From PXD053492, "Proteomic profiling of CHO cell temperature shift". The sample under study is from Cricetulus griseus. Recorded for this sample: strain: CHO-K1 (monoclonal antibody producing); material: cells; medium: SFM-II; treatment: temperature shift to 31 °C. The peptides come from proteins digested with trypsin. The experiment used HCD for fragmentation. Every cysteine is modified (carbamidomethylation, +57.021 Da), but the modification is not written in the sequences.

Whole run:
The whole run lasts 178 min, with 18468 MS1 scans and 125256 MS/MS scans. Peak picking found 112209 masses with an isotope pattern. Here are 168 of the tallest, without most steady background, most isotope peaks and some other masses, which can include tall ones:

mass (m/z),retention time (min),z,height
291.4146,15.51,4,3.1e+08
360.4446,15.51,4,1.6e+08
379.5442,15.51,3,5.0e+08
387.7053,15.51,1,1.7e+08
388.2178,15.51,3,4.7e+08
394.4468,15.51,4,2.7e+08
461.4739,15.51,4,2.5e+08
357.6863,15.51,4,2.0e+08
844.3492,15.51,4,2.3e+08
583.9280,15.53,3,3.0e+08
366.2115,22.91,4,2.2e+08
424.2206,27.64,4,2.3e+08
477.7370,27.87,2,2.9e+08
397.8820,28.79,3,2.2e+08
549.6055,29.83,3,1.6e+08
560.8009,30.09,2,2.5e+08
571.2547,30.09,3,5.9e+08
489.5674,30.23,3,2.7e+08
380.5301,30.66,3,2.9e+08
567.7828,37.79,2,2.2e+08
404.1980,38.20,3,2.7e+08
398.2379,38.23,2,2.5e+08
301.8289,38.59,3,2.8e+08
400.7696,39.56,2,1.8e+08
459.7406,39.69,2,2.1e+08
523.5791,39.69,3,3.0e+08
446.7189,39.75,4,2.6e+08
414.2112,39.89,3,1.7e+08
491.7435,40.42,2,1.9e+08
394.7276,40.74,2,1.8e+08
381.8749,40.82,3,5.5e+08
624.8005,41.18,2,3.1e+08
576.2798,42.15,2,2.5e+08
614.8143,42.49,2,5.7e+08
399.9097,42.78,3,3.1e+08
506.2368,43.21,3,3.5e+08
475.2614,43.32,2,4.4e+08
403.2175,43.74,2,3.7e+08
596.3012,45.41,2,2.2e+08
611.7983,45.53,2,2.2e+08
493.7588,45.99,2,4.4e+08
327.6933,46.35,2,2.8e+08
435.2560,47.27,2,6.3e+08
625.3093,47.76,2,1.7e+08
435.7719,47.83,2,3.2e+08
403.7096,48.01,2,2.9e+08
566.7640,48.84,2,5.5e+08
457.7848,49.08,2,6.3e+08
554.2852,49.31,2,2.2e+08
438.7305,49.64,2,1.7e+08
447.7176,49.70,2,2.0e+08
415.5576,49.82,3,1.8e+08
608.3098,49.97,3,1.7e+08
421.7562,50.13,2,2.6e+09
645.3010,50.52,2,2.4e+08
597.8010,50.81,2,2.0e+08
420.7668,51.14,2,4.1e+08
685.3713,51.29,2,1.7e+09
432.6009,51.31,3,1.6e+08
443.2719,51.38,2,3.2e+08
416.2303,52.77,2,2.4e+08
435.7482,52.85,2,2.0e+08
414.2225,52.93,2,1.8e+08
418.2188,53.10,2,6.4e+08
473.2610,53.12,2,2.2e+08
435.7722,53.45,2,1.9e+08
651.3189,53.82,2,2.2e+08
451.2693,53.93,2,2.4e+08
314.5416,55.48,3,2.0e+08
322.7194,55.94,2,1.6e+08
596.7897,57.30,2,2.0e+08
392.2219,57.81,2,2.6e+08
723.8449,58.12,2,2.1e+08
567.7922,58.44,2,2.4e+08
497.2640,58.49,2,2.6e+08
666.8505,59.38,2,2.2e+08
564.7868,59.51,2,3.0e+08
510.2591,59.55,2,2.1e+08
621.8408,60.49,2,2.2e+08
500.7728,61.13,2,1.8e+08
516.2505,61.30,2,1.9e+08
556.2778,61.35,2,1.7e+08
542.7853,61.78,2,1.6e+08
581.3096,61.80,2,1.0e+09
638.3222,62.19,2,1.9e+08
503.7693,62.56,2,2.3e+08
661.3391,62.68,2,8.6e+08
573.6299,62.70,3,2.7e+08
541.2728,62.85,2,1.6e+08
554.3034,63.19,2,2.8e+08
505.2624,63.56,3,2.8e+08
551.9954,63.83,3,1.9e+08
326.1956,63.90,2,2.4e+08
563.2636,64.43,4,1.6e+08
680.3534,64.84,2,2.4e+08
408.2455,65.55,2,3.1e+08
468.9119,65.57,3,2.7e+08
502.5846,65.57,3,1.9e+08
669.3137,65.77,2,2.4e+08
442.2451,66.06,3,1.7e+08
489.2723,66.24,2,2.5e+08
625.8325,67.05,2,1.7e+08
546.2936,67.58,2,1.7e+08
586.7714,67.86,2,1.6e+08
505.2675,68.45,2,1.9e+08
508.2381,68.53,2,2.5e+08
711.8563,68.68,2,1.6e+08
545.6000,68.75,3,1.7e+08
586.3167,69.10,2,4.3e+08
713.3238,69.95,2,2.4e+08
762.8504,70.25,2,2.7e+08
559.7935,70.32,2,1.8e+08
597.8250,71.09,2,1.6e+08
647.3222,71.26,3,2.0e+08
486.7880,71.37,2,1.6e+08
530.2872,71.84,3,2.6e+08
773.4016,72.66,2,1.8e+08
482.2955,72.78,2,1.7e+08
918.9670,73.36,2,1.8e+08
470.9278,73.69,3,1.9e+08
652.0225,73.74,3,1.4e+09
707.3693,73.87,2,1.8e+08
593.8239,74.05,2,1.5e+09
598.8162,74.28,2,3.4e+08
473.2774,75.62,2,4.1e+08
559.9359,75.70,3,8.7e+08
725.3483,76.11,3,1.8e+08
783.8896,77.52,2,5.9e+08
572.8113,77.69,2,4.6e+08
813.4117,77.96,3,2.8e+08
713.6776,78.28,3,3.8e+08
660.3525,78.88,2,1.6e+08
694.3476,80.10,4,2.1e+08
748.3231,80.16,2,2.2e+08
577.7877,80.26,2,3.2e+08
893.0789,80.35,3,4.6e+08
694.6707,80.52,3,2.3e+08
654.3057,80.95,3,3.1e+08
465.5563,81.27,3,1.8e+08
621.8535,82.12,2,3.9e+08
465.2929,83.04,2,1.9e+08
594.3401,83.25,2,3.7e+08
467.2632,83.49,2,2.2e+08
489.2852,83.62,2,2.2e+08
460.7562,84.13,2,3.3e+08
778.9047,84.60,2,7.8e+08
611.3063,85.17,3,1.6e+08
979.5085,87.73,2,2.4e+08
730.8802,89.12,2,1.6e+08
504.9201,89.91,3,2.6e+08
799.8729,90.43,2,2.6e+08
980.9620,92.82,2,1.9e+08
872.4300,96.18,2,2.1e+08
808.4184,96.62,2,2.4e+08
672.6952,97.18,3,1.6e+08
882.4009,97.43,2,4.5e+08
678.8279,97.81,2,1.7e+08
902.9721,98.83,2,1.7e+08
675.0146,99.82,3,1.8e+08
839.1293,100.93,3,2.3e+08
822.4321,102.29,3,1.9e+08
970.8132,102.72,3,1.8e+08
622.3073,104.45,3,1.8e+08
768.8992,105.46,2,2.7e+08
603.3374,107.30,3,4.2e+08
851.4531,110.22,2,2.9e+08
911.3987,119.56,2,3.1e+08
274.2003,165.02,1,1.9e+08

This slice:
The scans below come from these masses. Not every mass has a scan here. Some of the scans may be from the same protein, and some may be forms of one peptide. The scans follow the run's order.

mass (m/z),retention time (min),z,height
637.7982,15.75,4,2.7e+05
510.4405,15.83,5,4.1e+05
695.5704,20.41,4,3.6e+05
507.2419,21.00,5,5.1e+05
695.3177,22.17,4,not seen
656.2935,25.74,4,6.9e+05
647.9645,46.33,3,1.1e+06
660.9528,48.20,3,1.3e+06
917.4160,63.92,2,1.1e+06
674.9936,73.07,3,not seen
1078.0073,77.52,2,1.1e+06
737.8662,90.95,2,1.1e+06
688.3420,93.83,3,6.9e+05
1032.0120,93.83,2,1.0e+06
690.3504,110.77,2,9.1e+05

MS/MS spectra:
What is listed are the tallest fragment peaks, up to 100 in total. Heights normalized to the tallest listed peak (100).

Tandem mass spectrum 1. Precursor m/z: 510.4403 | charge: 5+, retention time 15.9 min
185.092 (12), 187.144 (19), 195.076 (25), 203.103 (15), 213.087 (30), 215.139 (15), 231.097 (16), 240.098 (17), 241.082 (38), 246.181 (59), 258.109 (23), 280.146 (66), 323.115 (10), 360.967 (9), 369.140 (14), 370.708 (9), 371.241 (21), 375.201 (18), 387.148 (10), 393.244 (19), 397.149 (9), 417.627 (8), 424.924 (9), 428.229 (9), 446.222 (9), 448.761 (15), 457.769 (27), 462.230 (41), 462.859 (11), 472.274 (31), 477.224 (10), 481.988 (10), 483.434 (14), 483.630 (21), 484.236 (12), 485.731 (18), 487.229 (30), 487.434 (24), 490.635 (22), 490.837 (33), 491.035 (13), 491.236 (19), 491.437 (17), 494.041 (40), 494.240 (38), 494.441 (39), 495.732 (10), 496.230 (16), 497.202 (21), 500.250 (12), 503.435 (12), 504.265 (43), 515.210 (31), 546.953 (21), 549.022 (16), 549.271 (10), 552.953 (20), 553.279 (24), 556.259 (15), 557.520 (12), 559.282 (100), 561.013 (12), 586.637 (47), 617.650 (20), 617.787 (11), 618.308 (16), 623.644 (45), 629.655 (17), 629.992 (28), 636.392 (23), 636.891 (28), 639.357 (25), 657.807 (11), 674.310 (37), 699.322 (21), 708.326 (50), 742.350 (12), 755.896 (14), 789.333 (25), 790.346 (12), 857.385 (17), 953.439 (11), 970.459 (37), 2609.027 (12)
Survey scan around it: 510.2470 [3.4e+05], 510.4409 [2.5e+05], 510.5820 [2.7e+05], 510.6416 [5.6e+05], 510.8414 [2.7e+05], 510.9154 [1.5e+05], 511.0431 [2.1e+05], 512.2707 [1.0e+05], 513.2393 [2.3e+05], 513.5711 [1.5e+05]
Proposed peptide: QEEQM(+15.99)ETEQQNKDEGKKPEVK [high, 99%]
Ions assigned:
- 246.181: y2
- 586.637: y15^3
- 241.082: b2-17
- 472.274: y4
- 515.210: b4
- 629.992: y16^3 iso1
- 457.769: y8^2
- 258.109: b2
- 497.202: b4-18
- 552.953: y14^3
- 393.244: y7^2
- 240.098: b2-18
- 629.655: y16^3
- 448.761: y8-18^2
- 755.896: y13-17^2
- 369.140: b3-18
- 387.148: b3
Likely interfering peptide: ITRPGNTDDPSGGNK (3+, m/z 510.25): b2 215.139, b3 371.241, y5 462.230, y6 559.282, b6 639.357, y7 674.310, y8 789.333, b9 970.459

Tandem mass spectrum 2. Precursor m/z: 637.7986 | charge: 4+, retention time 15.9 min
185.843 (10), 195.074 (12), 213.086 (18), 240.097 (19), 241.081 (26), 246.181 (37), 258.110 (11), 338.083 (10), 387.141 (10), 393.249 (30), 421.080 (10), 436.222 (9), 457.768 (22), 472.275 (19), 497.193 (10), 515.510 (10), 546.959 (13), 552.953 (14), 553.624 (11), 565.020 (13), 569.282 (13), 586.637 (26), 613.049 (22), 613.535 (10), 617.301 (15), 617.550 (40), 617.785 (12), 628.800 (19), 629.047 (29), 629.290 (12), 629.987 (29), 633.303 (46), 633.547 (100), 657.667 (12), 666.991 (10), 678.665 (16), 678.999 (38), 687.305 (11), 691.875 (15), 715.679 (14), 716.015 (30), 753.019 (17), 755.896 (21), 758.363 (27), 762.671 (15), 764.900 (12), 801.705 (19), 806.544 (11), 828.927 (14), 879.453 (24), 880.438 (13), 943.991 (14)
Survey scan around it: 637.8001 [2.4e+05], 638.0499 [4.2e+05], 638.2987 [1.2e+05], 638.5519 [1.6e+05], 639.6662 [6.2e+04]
Same neutral mass as scan 1, at another charge and at about the same time. The peaks in common include scan 1's b2, y2, y4, y7^2, y8^2, y14^3 and y15^3.
Proposed peptide: QEEQM(+15.99)ETEQQNKDEGKKPEVK [fairly high, 90%]
Ions assigned:
- 633.547: precursor-17^4
- 633.303: precursor-18^4
- 678.999: y17^3 iso1
- 246.181: y2
- 393.249: y7^2
- 241.081: b2-17
- 586.637: y15^3
- 879.453: y15^2
- 457.768: y8^2
- 755.896: y13-17^2
- 240.097: b2-18
- 472.275: y4
- 678.665: y17^3
- 691.875: y12-17^2
- 552.953: y14^3
- 828.927: y14^2
- 258.110: b2
- 497.193: b4-18

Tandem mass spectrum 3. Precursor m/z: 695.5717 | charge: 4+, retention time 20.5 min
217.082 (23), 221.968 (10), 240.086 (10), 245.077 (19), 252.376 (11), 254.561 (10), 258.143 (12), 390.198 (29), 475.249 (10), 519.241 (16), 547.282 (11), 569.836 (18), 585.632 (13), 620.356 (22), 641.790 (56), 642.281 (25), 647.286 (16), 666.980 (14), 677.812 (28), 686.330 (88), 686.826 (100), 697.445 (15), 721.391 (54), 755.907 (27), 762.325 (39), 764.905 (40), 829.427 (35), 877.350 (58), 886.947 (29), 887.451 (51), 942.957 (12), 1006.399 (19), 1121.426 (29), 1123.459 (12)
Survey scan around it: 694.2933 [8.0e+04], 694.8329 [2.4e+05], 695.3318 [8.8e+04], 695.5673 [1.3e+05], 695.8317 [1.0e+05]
Proposed peptide: RKNVAKPGVTSTSDSEDEDDQEGGEK as its M+1 isotope [fairly high, 90%]
Ions assigned:
- 877.350: y8
- 721.391: b14^2
- 887.451: b17^2 iso1
- 764.905: b15^2
- 762.325: y7
- 829.427: b16^2
- 390.198: y4
- 1121.426: y10
- 886.947: b17^2
- 755.907: b15-18^2
- 217.082: internal-SE
- 620.356: b12^2
- 1006.399: y9
- 245.077: internal-ED
- 569.836: b11^2
- 519.241: y5
- 697.445: b6
- 258.143: y2-18
- 942.957: b18-17^2

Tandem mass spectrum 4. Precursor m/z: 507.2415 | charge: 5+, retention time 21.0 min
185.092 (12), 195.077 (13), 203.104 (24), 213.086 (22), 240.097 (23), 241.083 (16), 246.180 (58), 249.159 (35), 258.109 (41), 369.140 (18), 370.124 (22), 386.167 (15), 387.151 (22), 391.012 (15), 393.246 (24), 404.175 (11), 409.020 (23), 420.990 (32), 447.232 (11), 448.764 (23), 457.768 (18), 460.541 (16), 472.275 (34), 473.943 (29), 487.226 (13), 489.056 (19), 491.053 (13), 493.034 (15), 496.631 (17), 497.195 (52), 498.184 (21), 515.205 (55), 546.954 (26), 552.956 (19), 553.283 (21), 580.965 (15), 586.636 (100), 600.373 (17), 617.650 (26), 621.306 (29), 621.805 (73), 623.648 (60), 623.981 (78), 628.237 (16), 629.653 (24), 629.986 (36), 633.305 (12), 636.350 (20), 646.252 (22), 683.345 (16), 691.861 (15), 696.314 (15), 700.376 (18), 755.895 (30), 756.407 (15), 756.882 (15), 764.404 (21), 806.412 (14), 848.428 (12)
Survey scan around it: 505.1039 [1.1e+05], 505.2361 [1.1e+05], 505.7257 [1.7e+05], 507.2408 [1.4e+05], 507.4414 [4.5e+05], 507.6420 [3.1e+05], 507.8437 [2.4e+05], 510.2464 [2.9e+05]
Against scan 1, the neutral mass is about 15.99 Da lighter. Recurring here: scan 1's b4, y2, y4, y7^2, y8^2, y14^3, y15^3 and y16^3.
Proposed peptide: QEEQMETEQQNKDEGKKPEVK [high, 99%]
Ions assigned:
- 586.636: y15^3
- 246.180: y2
- 515.205: b4
- 497.195: b4-18
- 258.109: b2
- 629.986: y16^3 iso1
- 472.275: y4
- 755.895: y13-17^2
- 629.653: y16^3
- 393.246: y7^2
- 448.764: y8-18^2
- 240.097: b2-18
- 387.151: b3
- 370.124: b3-17
- 646.252: b5
- 498.184: b4-17
- 764.404: y13^2
- 636.350: y11^2
- 552.956: y14^3
- 457.768: y8^2
- 700.376: y12^2
- 369.140: b3-18
- 600.373: y5
- 628.237: b5-18
- 241.083: b2-17
- 691.861: y12-17^2
- 386.167: internal-EQQ

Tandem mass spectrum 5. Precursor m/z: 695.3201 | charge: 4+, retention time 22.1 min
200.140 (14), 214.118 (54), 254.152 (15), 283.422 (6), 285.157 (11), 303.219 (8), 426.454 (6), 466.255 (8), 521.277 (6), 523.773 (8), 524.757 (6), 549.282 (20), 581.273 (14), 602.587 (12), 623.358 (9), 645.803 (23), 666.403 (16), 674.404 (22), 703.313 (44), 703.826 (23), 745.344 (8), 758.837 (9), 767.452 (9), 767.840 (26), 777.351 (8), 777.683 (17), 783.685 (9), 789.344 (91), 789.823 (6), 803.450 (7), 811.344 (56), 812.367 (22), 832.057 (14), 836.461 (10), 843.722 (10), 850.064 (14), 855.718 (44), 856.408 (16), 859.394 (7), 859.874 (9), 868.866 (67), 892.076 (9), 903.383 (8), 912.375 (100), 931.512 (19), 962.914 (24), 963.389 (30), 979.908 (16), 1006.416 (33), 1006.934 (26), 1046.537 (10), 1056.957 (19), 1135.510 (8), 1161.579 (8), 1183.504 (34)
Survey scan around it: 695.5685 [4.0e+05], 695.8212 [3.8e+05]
Proposed peptide: NVAKPGVTSTSDSEDEDDQEGGEKKR [high, 99%]
Ions assigned:
- 912.375: y16^2
- 789.344: y22^3
- 868.866: y15^2
- 811.344: y14^2
- 214.118: b2
- 703.313: y12^2
- 855.718: y24^3
- 1183.504: y22^2
- 1006.416: y18^2
- 767.840: y13^2
- 962.914: y17^2
- 645.803: y11^2
- 674.404: y6
- 1056.957: y19^2
- 931.512: y8
- 666.403: b7
- 979.908: b19-17^2
- 254.152: internal-PGV
- 832.057: y23^3
- 581.273: y10^2
- 200.140: internal-AK
- 285.157: b3
- 1046.537: y9
- 836.461: b9-18
- 758.837: y13-18^2
- 859.874: y15-18^2
- 767.452: b8
- 523.773: y9^2
- 466.255: y8^2
- 303.219: y2
- 903.383: y16-18^2
- 1161.579: y10
- 803.450: y7

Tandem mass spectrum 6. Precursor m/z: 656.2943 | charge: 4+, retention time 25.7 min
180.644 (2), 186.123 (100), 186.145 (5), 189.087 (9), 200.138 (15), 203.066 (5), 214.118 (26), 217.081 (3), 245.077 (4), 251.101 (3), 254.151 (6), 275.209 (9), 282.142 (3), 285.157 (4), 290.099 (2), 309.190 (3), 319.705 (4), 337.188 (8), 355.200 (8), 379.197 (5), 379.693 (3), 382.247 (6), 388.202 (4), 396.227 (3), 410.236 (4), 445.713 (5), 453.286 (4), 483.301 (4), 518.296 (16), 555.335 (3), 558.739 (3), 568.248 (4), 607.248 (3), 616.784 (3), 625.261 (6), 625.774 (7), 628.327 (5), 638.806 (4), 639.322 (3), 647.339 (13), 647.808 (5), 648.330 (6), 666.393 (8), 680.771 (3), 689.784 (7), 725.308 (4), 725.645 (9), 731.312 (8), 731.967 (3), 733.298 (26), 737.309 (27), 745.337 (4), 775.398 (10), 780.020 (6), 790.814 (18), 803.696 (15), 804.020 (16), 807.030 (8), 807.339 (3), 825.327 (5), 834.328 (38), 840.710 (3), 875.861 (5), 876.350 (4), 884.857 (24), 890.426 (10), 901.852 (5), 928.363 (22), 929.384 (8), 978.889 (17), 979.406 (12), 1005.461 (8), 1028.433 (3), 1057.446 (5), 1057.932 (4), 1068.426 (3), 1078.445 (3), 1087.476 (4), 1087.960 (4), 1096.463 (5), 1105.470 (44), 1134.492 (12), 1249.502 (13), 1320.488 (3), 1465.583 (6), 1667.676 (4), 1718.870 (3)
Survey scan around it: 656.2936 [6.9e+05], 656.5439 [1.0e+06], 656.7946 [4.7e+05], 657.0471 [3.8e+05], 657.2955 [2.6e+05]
Relative to scan 5, this peptide measures about 156.10 Da lighter. Recurring here: scan 5's b2, b3 and b7. Shifted by that mass, divided by the ion's charge: that scan's y6 to 518.296 (y5 here), y7 to 647.339 (y6 here), y8 to 775.398 (y7 here), y8^2 to 388.202 (y7^2 here), y9 to 890.426 (y8 here).
Proposed peptide: NVAKPGVTSTSDSEDEDDQEGGEKK [high, 99%]
Ions assigned:
- 186.123: a2
- 1105.470: y21^2
- 834.328: y15^2
- 737.309: y21^3
- 214.118: b2
- 733.298: y13^2
- 884.857: y16^2
- 928.363: y17^2
- 790.814: y14^2
- 978.889: y18^2
- 518.296: y5
- 200.138: internal-AK
- 803.696: y23^3
- 1249.502: y11
- 647.339: y6
- 979.406: b19-18^2
- 1134.492: y10
- 775.398: y7
- 890.426: y8
- 275.209: y2
- 189.087: internal-TS
- 1005.461: y9
- 355.200: internal-PGVT
- 666.393: b7
- 689.784: y12^2
- 254.151: internal-PGV
- 1465.583: y13
- 625.261: y11^2
- 382.247: internal-KPGV
- 780.020: y22^3
- 825.327: y15-18^2
- 1096.463: y21-18^2
- 203.066: internal-SD
- 379.197: y7-18^2
- 445.713: y8^2
- 875.861: y16-18^2
- 388.202: y7^2
- 285.157: b3
- 245.077: internal-ED
- 876.350: y16-17^2
- 1667.676: y15
- 1028.433: y19^2
- 379.693: y7-17^2
- 396.227: b4-17
- 680.771: y12-18^2
- 558.739: y10-18^2
- 217.081: internal-SE
- 290.099: internal-SDS

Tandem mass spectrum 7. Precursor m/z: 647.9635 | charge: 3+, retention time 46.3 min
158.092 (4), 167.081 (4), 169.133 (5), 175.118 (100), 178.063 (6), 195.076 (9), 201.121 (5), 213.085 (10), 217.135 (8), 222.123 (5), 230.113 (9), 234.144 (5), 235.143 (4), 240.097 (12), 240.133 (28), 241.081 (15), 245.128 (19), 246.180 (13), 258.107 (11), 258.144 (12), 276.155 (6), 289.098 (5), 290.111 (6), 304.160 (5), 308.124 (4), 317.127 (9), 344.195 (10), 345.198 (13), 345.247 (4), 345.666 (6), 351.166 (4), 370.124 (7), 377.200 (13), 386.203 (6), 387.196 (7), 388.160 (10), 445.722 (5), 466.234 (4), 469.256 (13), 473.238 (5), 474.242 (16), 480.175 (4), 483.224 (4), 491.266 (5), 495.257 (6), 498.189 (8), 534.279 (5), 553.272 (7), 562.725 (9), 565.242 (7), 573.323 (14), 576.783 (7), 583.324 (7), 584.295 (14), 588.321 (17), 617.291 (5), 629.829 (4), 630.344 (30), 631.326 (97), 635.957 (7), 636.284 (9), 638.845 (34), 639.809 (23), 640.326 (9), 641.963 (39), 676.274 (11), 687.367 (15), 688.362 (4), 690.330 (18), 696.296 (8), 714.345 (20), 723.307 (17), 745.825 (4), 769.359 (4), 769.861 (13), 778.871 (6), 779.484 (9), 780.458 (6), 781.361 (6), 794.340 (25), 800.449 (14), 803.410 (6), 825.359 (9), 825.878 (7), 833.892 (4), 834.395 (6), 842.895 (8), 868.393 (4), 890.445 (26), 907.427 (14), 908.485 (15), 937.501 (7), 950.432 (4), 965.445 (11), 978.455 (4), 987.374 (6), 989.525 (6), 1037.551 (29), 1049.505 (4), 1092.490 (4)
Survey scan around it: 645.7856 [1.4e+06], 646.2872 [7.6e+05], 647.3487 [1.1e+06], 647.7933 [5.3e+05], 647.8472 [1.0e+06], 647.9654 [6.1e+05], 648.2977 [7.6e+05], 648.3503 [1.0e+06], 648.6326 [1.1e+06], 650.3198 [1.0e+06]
Proposed peptide: QEEQMETEHINPVTEK [high, 99%]
Ions assigned:
- 641.963: precursor-18^3
- 639.809: y11-18^2
- 714.345: y12^2
- 241.081: b2-17
- 687.367: y6
- 584.295: y10^2
- 573.323: y5
- 800.449: y7
- 907.427: y15^2
- 769.861: y13-17^2
- 377.200: y3
- 469.256: y8^2
- 240.097: b2-18
- 258.144: y2-18
- 258.107: b2
- 676.274: b11-18^2
- 825.359: b14-17^2
- 562.725: b9-18^2
- 230.113: a2
- 842.895: y14^2
- 498.189: b4-17
- 937.501: y8
- 370.124: b3-17
- 987.374: b8-18
- 276.155: y2
- 834.395: y14-18^2 iso1
- 769.359: y13-18^2
- 833.892: y14-18^2
Likely interfering peptide: GSYVSIHSSGFR (2+, m/z 648.82): y1 175.118, b3 308.124, y5 553.272, y6 690.330, y7 803.410, y8 890.445

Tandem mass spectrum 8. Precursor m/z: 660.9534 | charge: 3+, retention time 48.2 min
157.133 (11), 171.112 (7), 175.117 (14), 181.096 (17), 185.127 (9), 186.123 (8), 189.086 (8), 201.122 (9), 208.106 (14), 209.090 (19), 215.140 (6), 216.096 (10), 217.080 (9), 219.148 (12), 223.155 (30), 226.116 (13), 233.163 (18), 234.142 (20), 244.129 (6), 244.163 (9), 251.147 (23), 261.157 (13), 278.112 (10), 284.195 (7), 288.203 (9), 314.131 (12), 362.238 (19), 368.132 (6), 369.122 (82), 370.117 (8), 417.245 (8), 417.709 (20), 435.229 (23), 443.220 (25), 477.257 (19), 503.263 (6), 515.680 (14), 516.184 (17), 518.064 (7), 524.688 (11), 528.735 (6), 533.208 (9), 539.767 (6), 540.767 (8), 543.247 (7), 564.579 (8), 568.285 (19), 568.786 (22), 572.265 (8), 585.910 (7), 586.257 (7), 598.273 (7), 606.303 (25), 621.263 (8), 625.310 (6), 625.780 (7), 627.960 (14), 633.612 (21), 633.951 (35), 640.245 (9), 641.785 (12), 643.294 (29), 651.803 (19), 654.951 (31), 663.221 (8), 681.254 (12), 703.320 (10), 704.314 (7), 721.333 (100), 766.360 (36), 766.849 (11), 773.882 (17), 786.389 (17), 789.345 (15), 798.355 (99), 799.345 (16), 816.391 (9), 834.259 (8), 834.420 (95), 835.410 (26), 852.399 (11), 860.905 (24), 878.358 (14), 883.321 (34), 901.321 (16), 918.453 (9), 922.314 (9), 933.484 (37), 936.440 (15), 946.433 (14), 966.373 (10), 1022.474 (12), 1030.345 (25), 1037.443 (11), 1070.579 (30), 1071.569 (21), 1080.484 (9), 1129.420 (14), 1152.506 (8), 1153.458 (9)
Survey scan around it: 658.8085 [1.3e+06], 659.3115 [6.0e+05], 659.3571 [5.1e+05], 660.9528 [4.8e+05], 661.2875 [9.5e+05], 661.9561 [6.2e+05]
Proposed peptide: QPCPSESDM(+15.99)VIDEDKSK [high, 99%]
Ions assigned:
- 721.333: y6
- 798.355: y14^2
- 834.420: y7
- 369.122: b3-17
- 933.484: y8
- 883.321: b8-18
- 654.951: precursor-18^3
- 606.303: y5
- 1030.345: b9-18
- 417.709: y7^2
- 234.142: y2
- 209.090: b2-17
- 362.238: y3
- 477.257: y4
- 901.321: b8
- 789.345: y14-18^2
- 1129.420: b10-18
- 208.106: b2-18
- 878.358: y15^2
- 226.116: b2
- 681.254: b6-18
- 641.785: y11^2
- 314.131: internal-PSE
- 703.320: y6-18
- 217.080: internal-SE
- 816.391: y7-18
- 663.221: internal-PSESDM(+15.99)
- 540.767: y9^2
- 189.086: internal-SE-28
- 585.910: y15^3
- 598.273: y10^2
- 704.314: y6-17
- 244.129: internal-DK
- 368.132: b3-18

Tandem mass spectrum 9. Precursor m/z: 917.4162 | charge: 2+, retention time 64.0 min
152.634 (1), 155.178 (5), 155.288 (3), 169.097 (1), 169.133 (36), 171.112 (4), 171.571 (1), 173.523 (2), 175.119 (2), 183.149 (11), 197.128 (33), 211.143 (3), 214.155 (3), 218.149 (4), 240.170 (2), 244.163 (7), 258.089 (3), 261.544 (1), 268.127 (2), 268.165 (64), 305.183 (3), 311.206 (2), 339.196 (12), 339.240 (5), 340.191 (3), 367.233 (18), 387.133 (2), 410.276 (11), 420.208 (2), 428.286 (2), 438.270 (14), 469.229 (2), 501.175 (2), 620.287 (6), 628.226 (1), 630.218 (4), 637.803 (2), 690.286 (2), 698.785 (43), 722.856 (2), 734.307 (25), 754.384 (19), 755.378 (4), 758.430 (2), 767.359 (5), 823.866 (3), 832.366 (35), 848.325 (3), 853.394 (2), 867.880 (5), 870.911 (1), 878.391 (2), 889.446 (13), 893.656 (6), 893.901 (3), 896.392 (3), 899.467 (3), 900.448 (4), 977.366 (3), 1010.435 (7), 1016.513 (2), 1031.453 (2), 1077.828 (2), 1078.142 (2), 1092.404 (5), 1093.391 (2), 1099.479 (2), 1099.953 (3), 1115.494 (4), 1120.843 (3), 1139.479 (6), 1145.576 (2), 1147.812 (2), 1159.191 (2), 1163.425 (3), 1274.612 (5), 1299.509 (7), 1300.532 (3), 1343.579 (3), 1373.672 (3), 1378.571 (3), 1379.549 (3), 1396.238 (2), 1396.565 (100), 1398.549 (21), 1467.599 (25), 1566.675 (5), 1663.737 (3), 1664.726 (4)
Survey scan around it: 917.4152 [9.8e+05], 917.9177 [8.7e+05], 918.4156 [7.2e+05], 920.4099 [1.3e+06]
Proposed peptide: VAPVAPCENEFAEDSAK [high, 99%]
Ions assigned:
- 1396.565: y12
- 268.165: b3
- 698.785: y12^2
- 169.133: internal-PV-28
- 832.366: y15^2
- 197.128: internal-PV
- 1467.599: y13
- 734.307: y13^2
- 367.233: b4
- 438.270: b5
- 410.276: a5
- 1010.435: y9
- 1299.509: y11
- 620.287: y6
- 1139.479: y10
- 867.880: y16^2
- 767.359: y7
- 1566.675: y14
- 339.240: a4
- 218.149: y2
- 171.112: b2
- 1664.726: y15 iso1
- 630.218: internal-PCENE
- 305.183: y3
- 1379.549: y12-17
- 1663.737: y15
- 896.392: y8
- 258.089: internal-PC
- 1378.571: y12-18
- 420.208: y4
- 387.133: internal-PCE
- 878.391: y8-18
- 240.170: a3
- 501.175: internal-PCEN
- 169.097: internal-AP

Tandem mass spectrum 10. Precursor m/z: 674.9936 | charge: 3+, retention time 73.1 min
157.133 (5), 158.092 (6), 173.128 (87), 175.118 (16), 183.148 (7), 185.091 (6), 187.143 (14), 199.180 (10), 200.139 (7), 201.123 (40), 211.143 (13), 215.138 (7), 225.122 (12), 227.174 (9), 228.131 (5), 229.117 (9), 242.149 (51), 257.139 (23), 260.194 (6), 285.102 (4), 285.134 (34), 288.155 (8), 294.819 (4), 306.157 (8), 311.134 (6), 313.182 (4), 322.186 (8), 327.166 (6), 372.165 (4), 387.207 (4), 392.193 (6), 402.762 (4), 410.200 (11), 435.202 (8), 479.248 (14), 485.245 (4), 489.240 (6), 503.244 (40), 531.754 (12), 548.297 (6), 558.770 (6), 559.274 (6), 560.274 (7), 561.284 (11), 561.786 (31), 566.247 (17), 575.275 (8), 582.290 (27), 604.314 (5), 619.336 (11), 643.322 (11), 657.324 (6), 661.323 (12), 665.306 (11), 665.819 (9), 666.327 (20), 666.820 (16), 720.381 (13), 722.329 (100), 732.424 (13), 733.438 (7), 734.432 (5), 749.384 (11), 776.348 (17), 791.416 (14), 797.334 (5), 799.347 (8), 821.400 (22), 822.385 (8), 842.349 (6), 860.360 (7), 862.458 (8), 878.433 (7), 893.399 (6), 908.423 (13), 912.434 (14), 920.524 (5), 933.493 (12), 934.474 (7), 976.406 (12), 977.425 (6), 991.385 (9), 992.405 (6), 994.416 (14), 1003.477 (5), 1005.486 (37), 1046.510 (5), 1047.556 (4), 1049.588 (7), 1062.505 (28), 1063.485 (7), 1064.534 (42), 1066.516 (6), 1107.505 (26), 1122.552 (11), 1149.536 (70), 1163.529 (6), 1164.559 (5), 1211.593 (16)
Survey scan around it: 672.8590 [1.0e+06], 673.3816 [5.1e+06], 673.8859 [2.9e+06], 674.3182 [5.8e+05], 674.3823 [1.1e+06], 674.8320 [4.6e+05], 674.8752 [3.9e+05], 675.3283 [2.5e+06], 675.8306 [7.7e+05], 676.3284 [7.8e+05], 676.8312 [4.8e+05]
Proposed peptide: QVETEESGMVAAATASSNLK [fairly high, 90%]
Ions assigned:
- 791.416: y8
- 720.381: y7
- 933.493: y10
- 619.336: y6
- 991.385: b9
- 862.458: y9
- 200.139: a2
- 860.360: b8
- 260.194: y2
- 548.297: y5
- 842.349: b8-18
- 228.131: b2
- 387.207: y8-18^2

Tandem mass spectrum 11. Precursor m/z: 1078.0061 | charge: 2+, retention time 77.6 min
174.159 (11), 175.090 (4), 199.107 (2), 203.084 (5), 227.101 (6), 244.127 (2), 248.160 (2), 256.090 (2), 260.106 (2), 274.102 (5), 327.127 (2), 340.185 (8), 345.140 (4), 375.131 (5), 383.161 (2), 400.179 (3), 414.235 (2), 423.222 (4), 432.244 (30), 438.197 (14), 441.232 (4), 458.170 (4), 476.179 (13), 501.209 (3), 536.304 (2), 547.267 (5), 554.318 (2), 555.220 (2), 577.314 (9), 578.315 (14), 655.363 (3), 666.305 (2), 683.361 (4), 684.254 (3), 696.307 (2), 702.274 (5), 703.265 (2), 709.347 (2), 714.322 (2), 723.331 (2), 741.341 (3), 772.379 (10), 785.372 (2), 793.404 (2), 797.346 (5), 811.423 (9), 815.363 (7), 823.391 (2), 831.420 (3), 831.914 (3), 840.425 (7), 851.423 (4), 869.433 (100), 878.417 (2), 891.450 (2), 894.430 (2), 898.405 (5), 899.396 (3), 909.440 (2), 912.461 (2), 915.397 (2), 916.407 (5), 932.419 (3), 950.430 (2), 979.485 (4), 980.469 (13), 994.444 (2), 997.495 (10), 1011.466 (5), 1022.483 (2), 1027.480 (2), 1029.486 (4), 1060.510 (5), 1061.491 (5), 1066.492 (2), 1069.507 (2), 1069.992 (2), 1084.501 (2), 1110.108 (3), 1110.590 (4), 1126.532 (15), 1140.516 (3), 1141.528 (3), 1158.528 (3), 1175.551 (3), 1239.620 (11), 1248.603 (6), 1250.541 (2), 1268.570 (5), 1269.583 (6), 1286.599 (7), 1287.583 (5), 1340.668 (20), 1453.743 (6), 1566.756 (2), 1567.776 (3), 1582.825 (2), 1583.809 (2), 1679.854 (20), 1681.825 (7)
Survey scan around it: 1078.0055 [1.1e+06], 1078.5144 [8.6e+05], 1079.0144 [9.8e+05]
Proposed peptide: MAGDTPELTLEQPPQDPSTK [high, 99%]
Ions assigned:
- 869.433: y8
- 432.244: y4
- 1679.854: y15
- 1340.668: y12
- 1126.532: y10
- 438.197: internal-PPQD
- 980.469: y9-17
- 476.179: b5
- 1239.620: y11
- 997.495: y9
- 772.379: y7
- 340.185: internal-PEL
- 1286.599: b12
- 815.363: b8
- 840.425: y15^2
- 1453.743: y13
- 227.101: internal-PE
- 1269.583: b12-18 iso1
- 797.346: b8-18
- 375.131: b4
- 898.405: b9-18
- 274.102: internal-GDT
- 1268.570: b12-18
- 203.084: b2
- 916.407: b9
- 547.267: y5
- 702.274: b7
- 1011.466: b10-18
- 345.140: internal-AGDT
- 175.090: a2
- 458.170: b5-18
- 1029.486: b10
- 683.361: internal-PELTLE
- 441.232: internal-TPEL
- 979.485: y9-18
- 851.423: y8-18
- 1158.528: b11
- 831.914: y15-17^2
- 1141.528: b11-18 iso1
- 831.420: y15-18^2
- 1140.516: b11-18
- 684.254: b7-18
- 414.235: y4-18
- 199.107: internal-TP
- 554.318: internal-PELTL
- 1069.507: precursor-17^2
- 555.220: b6-18
- 260.106: b3
- 248.160: y2
- 256.090: internal-GDT-18

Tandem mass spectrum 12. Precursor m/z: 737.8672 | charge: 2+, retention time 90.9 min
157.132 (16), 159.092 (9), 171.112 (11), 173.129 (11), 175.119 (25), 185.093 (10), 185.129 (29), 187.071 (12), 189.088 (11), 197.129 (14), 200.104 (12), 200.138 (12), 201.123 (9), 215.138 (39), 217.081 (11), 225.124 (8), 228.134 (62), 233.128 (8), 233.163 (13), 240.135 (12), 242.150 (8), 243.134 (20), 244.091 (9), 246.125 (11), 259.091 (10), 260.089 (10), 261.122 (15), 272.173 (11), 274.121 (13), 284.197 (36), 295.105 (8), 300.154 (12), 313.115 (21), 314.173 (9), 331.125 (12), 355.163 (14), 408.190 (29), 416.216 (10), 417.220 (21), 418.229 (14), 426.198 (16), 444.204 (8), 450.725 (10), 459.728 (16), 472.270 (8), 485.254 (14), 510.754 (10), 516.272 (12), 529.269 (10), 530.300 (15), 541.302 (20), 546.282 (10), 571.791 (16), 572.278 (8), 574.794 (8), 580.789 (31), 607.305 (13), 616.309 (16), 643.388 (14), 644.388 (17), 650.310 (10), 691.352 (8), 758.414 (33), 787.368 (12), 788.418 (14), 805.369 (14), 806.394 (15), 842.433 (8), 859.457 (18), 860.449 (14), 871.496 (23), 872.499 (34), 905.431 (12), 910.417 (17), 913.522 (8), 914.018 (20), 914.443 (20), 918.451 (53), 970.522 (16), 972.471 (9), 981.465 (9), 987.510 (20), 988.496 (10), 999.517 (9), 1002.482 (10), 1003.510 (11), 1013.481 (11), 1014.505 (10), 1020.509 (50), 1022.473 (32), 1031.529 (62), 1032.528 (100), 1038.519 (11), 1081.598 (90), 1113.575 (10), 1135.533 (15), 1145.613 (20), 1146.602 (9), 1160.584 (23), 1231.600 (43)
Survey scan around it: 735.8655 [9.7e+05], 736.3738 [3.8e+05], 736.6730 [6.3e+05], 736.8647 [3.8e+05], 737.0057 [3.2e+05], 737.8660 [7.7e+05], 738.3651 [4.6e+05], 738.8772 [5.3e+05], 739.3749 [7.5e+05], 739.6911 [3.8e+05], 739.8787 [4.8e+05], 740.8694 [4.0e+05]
Proposed peptide: ADGSICLDILQNR [high, 99%]
Ions assigned:
- 1031.529: y8
- 758.414: y6
- 175.119: y1
- 871.496: y7
- 313.115: b4-18
- 417.220: y3
- 426.198: b5-18
- 530.300: y4
- 643.388: y5
- 516.272: y8^2
- 187.071: b2
- 331.125: b4
- 1014.505: y8-17
- 416.216: a5
- 244.091: b3
- 444.204: b5

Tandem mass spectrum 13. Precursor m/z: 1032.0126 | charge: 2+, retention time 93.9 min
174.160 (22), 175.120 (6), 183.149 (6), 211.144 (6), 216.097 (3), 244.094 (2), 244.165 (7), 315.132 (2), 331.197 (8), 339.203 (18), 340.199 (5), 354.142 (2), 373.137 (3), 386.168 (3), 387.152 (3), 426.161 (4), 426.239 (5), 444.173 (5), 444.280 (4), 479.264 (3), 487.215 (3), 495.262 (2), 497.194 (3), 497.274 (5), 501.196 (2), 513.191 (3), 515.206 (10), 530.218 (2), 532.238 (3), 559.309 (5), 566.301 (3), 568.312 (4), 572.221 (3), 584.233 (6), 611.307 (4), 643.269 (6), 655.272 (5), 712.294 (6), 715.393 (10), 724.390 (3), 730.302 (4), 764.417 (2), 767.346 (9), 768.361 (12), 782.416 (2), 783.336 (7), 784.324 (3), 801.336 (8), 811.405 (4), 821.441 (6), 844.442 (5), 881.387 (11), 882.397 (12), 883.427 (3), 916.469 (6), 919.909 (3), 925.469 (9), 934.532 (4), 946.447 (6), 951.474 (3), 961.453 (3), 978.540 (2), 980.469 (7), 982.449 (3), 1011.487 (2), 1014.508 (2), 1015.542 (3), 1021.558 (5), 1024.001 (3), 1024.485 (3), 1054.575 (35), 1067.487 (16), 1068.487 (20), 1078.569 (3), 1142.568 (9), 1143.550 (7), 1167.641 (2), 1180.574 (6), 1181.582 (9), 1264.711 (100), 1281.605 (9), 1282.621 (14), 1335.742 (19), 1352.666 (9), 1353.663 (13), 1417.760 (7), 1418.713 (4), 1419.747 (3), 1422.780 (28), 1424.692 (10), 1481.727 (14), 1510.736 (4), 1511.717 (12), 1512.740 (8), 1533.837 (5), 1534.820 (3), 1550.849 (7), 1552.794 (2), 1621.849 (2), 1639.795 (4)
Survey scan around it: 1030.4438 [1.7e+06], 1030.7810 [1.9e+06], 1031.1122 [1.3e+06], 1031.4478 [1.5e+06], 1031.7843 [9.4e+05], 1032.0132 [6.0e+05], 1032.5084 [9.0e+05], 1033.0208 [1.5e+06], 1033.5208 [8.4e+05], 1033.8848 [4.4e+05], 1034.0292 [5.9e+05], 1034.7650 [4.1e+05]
Proposed peptide: DVPLQSAATLSVNPCTAYR [fairly high, 90%]
Ions assigned:
- 1068.487: y9 iso1
- 1067.487: y9
- 1353.663: y12 iso1
- 882.397: y7 iso1
- 881.387: y7
- 1352.666: y12
- 767.346: y6
- 1281.605: y11
- 980.469: y8
- 175.120: y1
- 1180.574: y10
- 916.469: y17-17^2
- 1510.736: y14
- 782.416: b8
- 978.540: b10-18

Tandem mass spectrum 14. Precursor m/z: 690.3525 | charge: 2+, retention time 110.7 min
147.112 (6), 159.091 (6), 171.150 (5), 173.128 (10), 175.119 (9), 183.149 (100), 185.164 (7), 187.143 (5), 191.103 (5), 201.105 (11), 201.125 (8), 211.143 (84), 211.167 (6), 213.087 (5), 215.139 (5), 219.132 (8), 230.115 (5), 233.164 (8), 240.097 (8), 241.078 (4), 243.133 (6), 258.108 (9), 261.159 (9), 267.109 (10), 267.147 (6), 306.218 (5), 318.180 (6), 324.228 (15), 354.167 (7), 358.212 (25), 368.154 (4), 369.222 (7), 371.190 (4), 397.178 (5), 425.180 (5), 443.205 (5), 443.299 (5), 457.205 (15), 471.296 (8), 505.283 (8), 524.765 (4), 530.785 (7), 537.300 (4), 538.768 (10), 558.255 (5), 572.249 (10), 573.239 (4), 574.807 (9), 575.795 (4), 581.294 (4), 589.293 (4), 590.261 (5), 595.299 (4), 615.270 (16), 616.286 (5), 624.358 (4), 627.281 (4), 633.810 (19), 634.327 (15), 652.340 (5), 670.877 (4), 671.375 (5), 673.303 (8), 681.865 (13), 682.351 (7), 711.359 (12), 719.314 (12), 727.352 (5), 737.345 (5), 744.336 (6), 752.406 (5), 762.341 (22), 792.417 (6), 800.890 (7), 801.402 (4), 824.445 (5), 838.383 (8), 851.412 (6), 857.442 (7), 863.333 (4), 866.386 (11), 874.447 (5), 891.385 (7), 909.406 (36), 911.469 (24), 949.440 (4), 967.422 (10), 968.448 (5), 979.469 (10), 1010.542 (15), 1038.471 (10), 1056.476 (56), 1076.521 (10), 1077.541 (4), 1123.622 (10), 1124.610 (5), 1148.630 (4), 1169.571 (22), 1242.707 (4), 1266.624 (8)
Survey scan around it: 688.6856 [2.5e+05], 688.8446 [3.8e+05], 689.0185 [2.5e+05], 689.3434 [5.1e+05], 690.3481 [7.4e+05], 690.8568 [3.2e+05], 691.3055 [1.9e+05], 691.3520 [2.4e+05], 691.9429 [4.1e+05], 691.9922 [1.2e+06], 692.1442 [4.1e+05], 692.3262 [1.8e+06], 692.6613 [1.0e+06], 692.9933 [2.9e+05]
Proposed peptide: LPIFFFGTHETA [high, 99%]
Ions assigned:
- 183.149: a2
- 211.143: b2
- 1056.476: y9
- 909.406: y8
- 358.212: internal-PIF
- 762.341: y7
- 1169.571: y10
- 633.810: y11^2
- 615.270: y6
- 324.228: b3
- 457.205: y4
- 1038.471: y9-18
- 267.109: internal-HE
- 261.159: internal-IF
- 505.283: internal-PIFF
- 233.164: internal-IF-28
- 1266.624: y11
- 471.296: b4
- 530.785: b9^2
- 891.385: y8-18
- 744.336: y7-18
- 558.255: y5
- 191.103: y2
- 425.180: internal-GTHE
- 443.205: internal-FGTH
- 306.218: b3-18
- 443.299: a4
- 368.154: internal-THE
- 595.299: b10^2

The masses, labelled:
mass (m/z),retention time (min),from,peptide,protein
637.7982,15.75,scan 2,QEEQM(+15.99)ETEQQNKDEGKKPEVK,Psip1
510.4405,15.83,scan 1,QEEQM(+15.99)ETEQQNKDEGKKPEVK,Psip1
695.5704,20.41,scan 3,RKNVAKPGVTSTSDSEDEDDQEGGEK as its M+1 isotope,Psip1
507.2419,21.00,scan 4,QEEQMETEQQNKDEGKKPEVK,Psip1
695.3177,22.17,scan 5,NVAKPGVTSTSDSEDEDDQEGGEKKR,Psip1
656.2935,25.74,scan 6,NVAKPGVTSTSDSEDEDDQEGGEKK,Psip1
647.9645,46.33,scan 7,QEEQMETEHINPVTEK,a variant or close relative of Psip1
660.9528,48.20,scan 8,QPCPSESDM(+15.99)VIDEDKSK,Psip1
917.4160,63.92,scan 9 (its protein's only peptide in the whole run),VAPVAPCENEFAEDSAK,CUNH1orf174 (rests on one peptide)
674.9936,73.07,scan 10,QVETEESGMVAAATASSNLK,Psip1
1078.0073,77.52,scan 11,MAGDTPELTLEQPPQDPSTK,Bax
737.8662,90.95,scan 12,ADGSICLDILQNR,Ube2a
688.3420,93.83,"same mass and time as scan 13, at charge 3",DVPLQSAATLSVNPCTAYR,Mecr
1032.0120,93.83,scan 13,DVPLQSAATLSVNPCTAYR,Mecr
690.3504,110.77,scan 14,LPIFFFGTHETA,Psip1

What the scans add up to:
- Scans 1, 2, 3, 4, 5, 6, 7, 8, 10 and 14: 8 peptides of PC4 and SFRS1-interacting protein (Psip1, A0A061IJB5) or of its close relatives.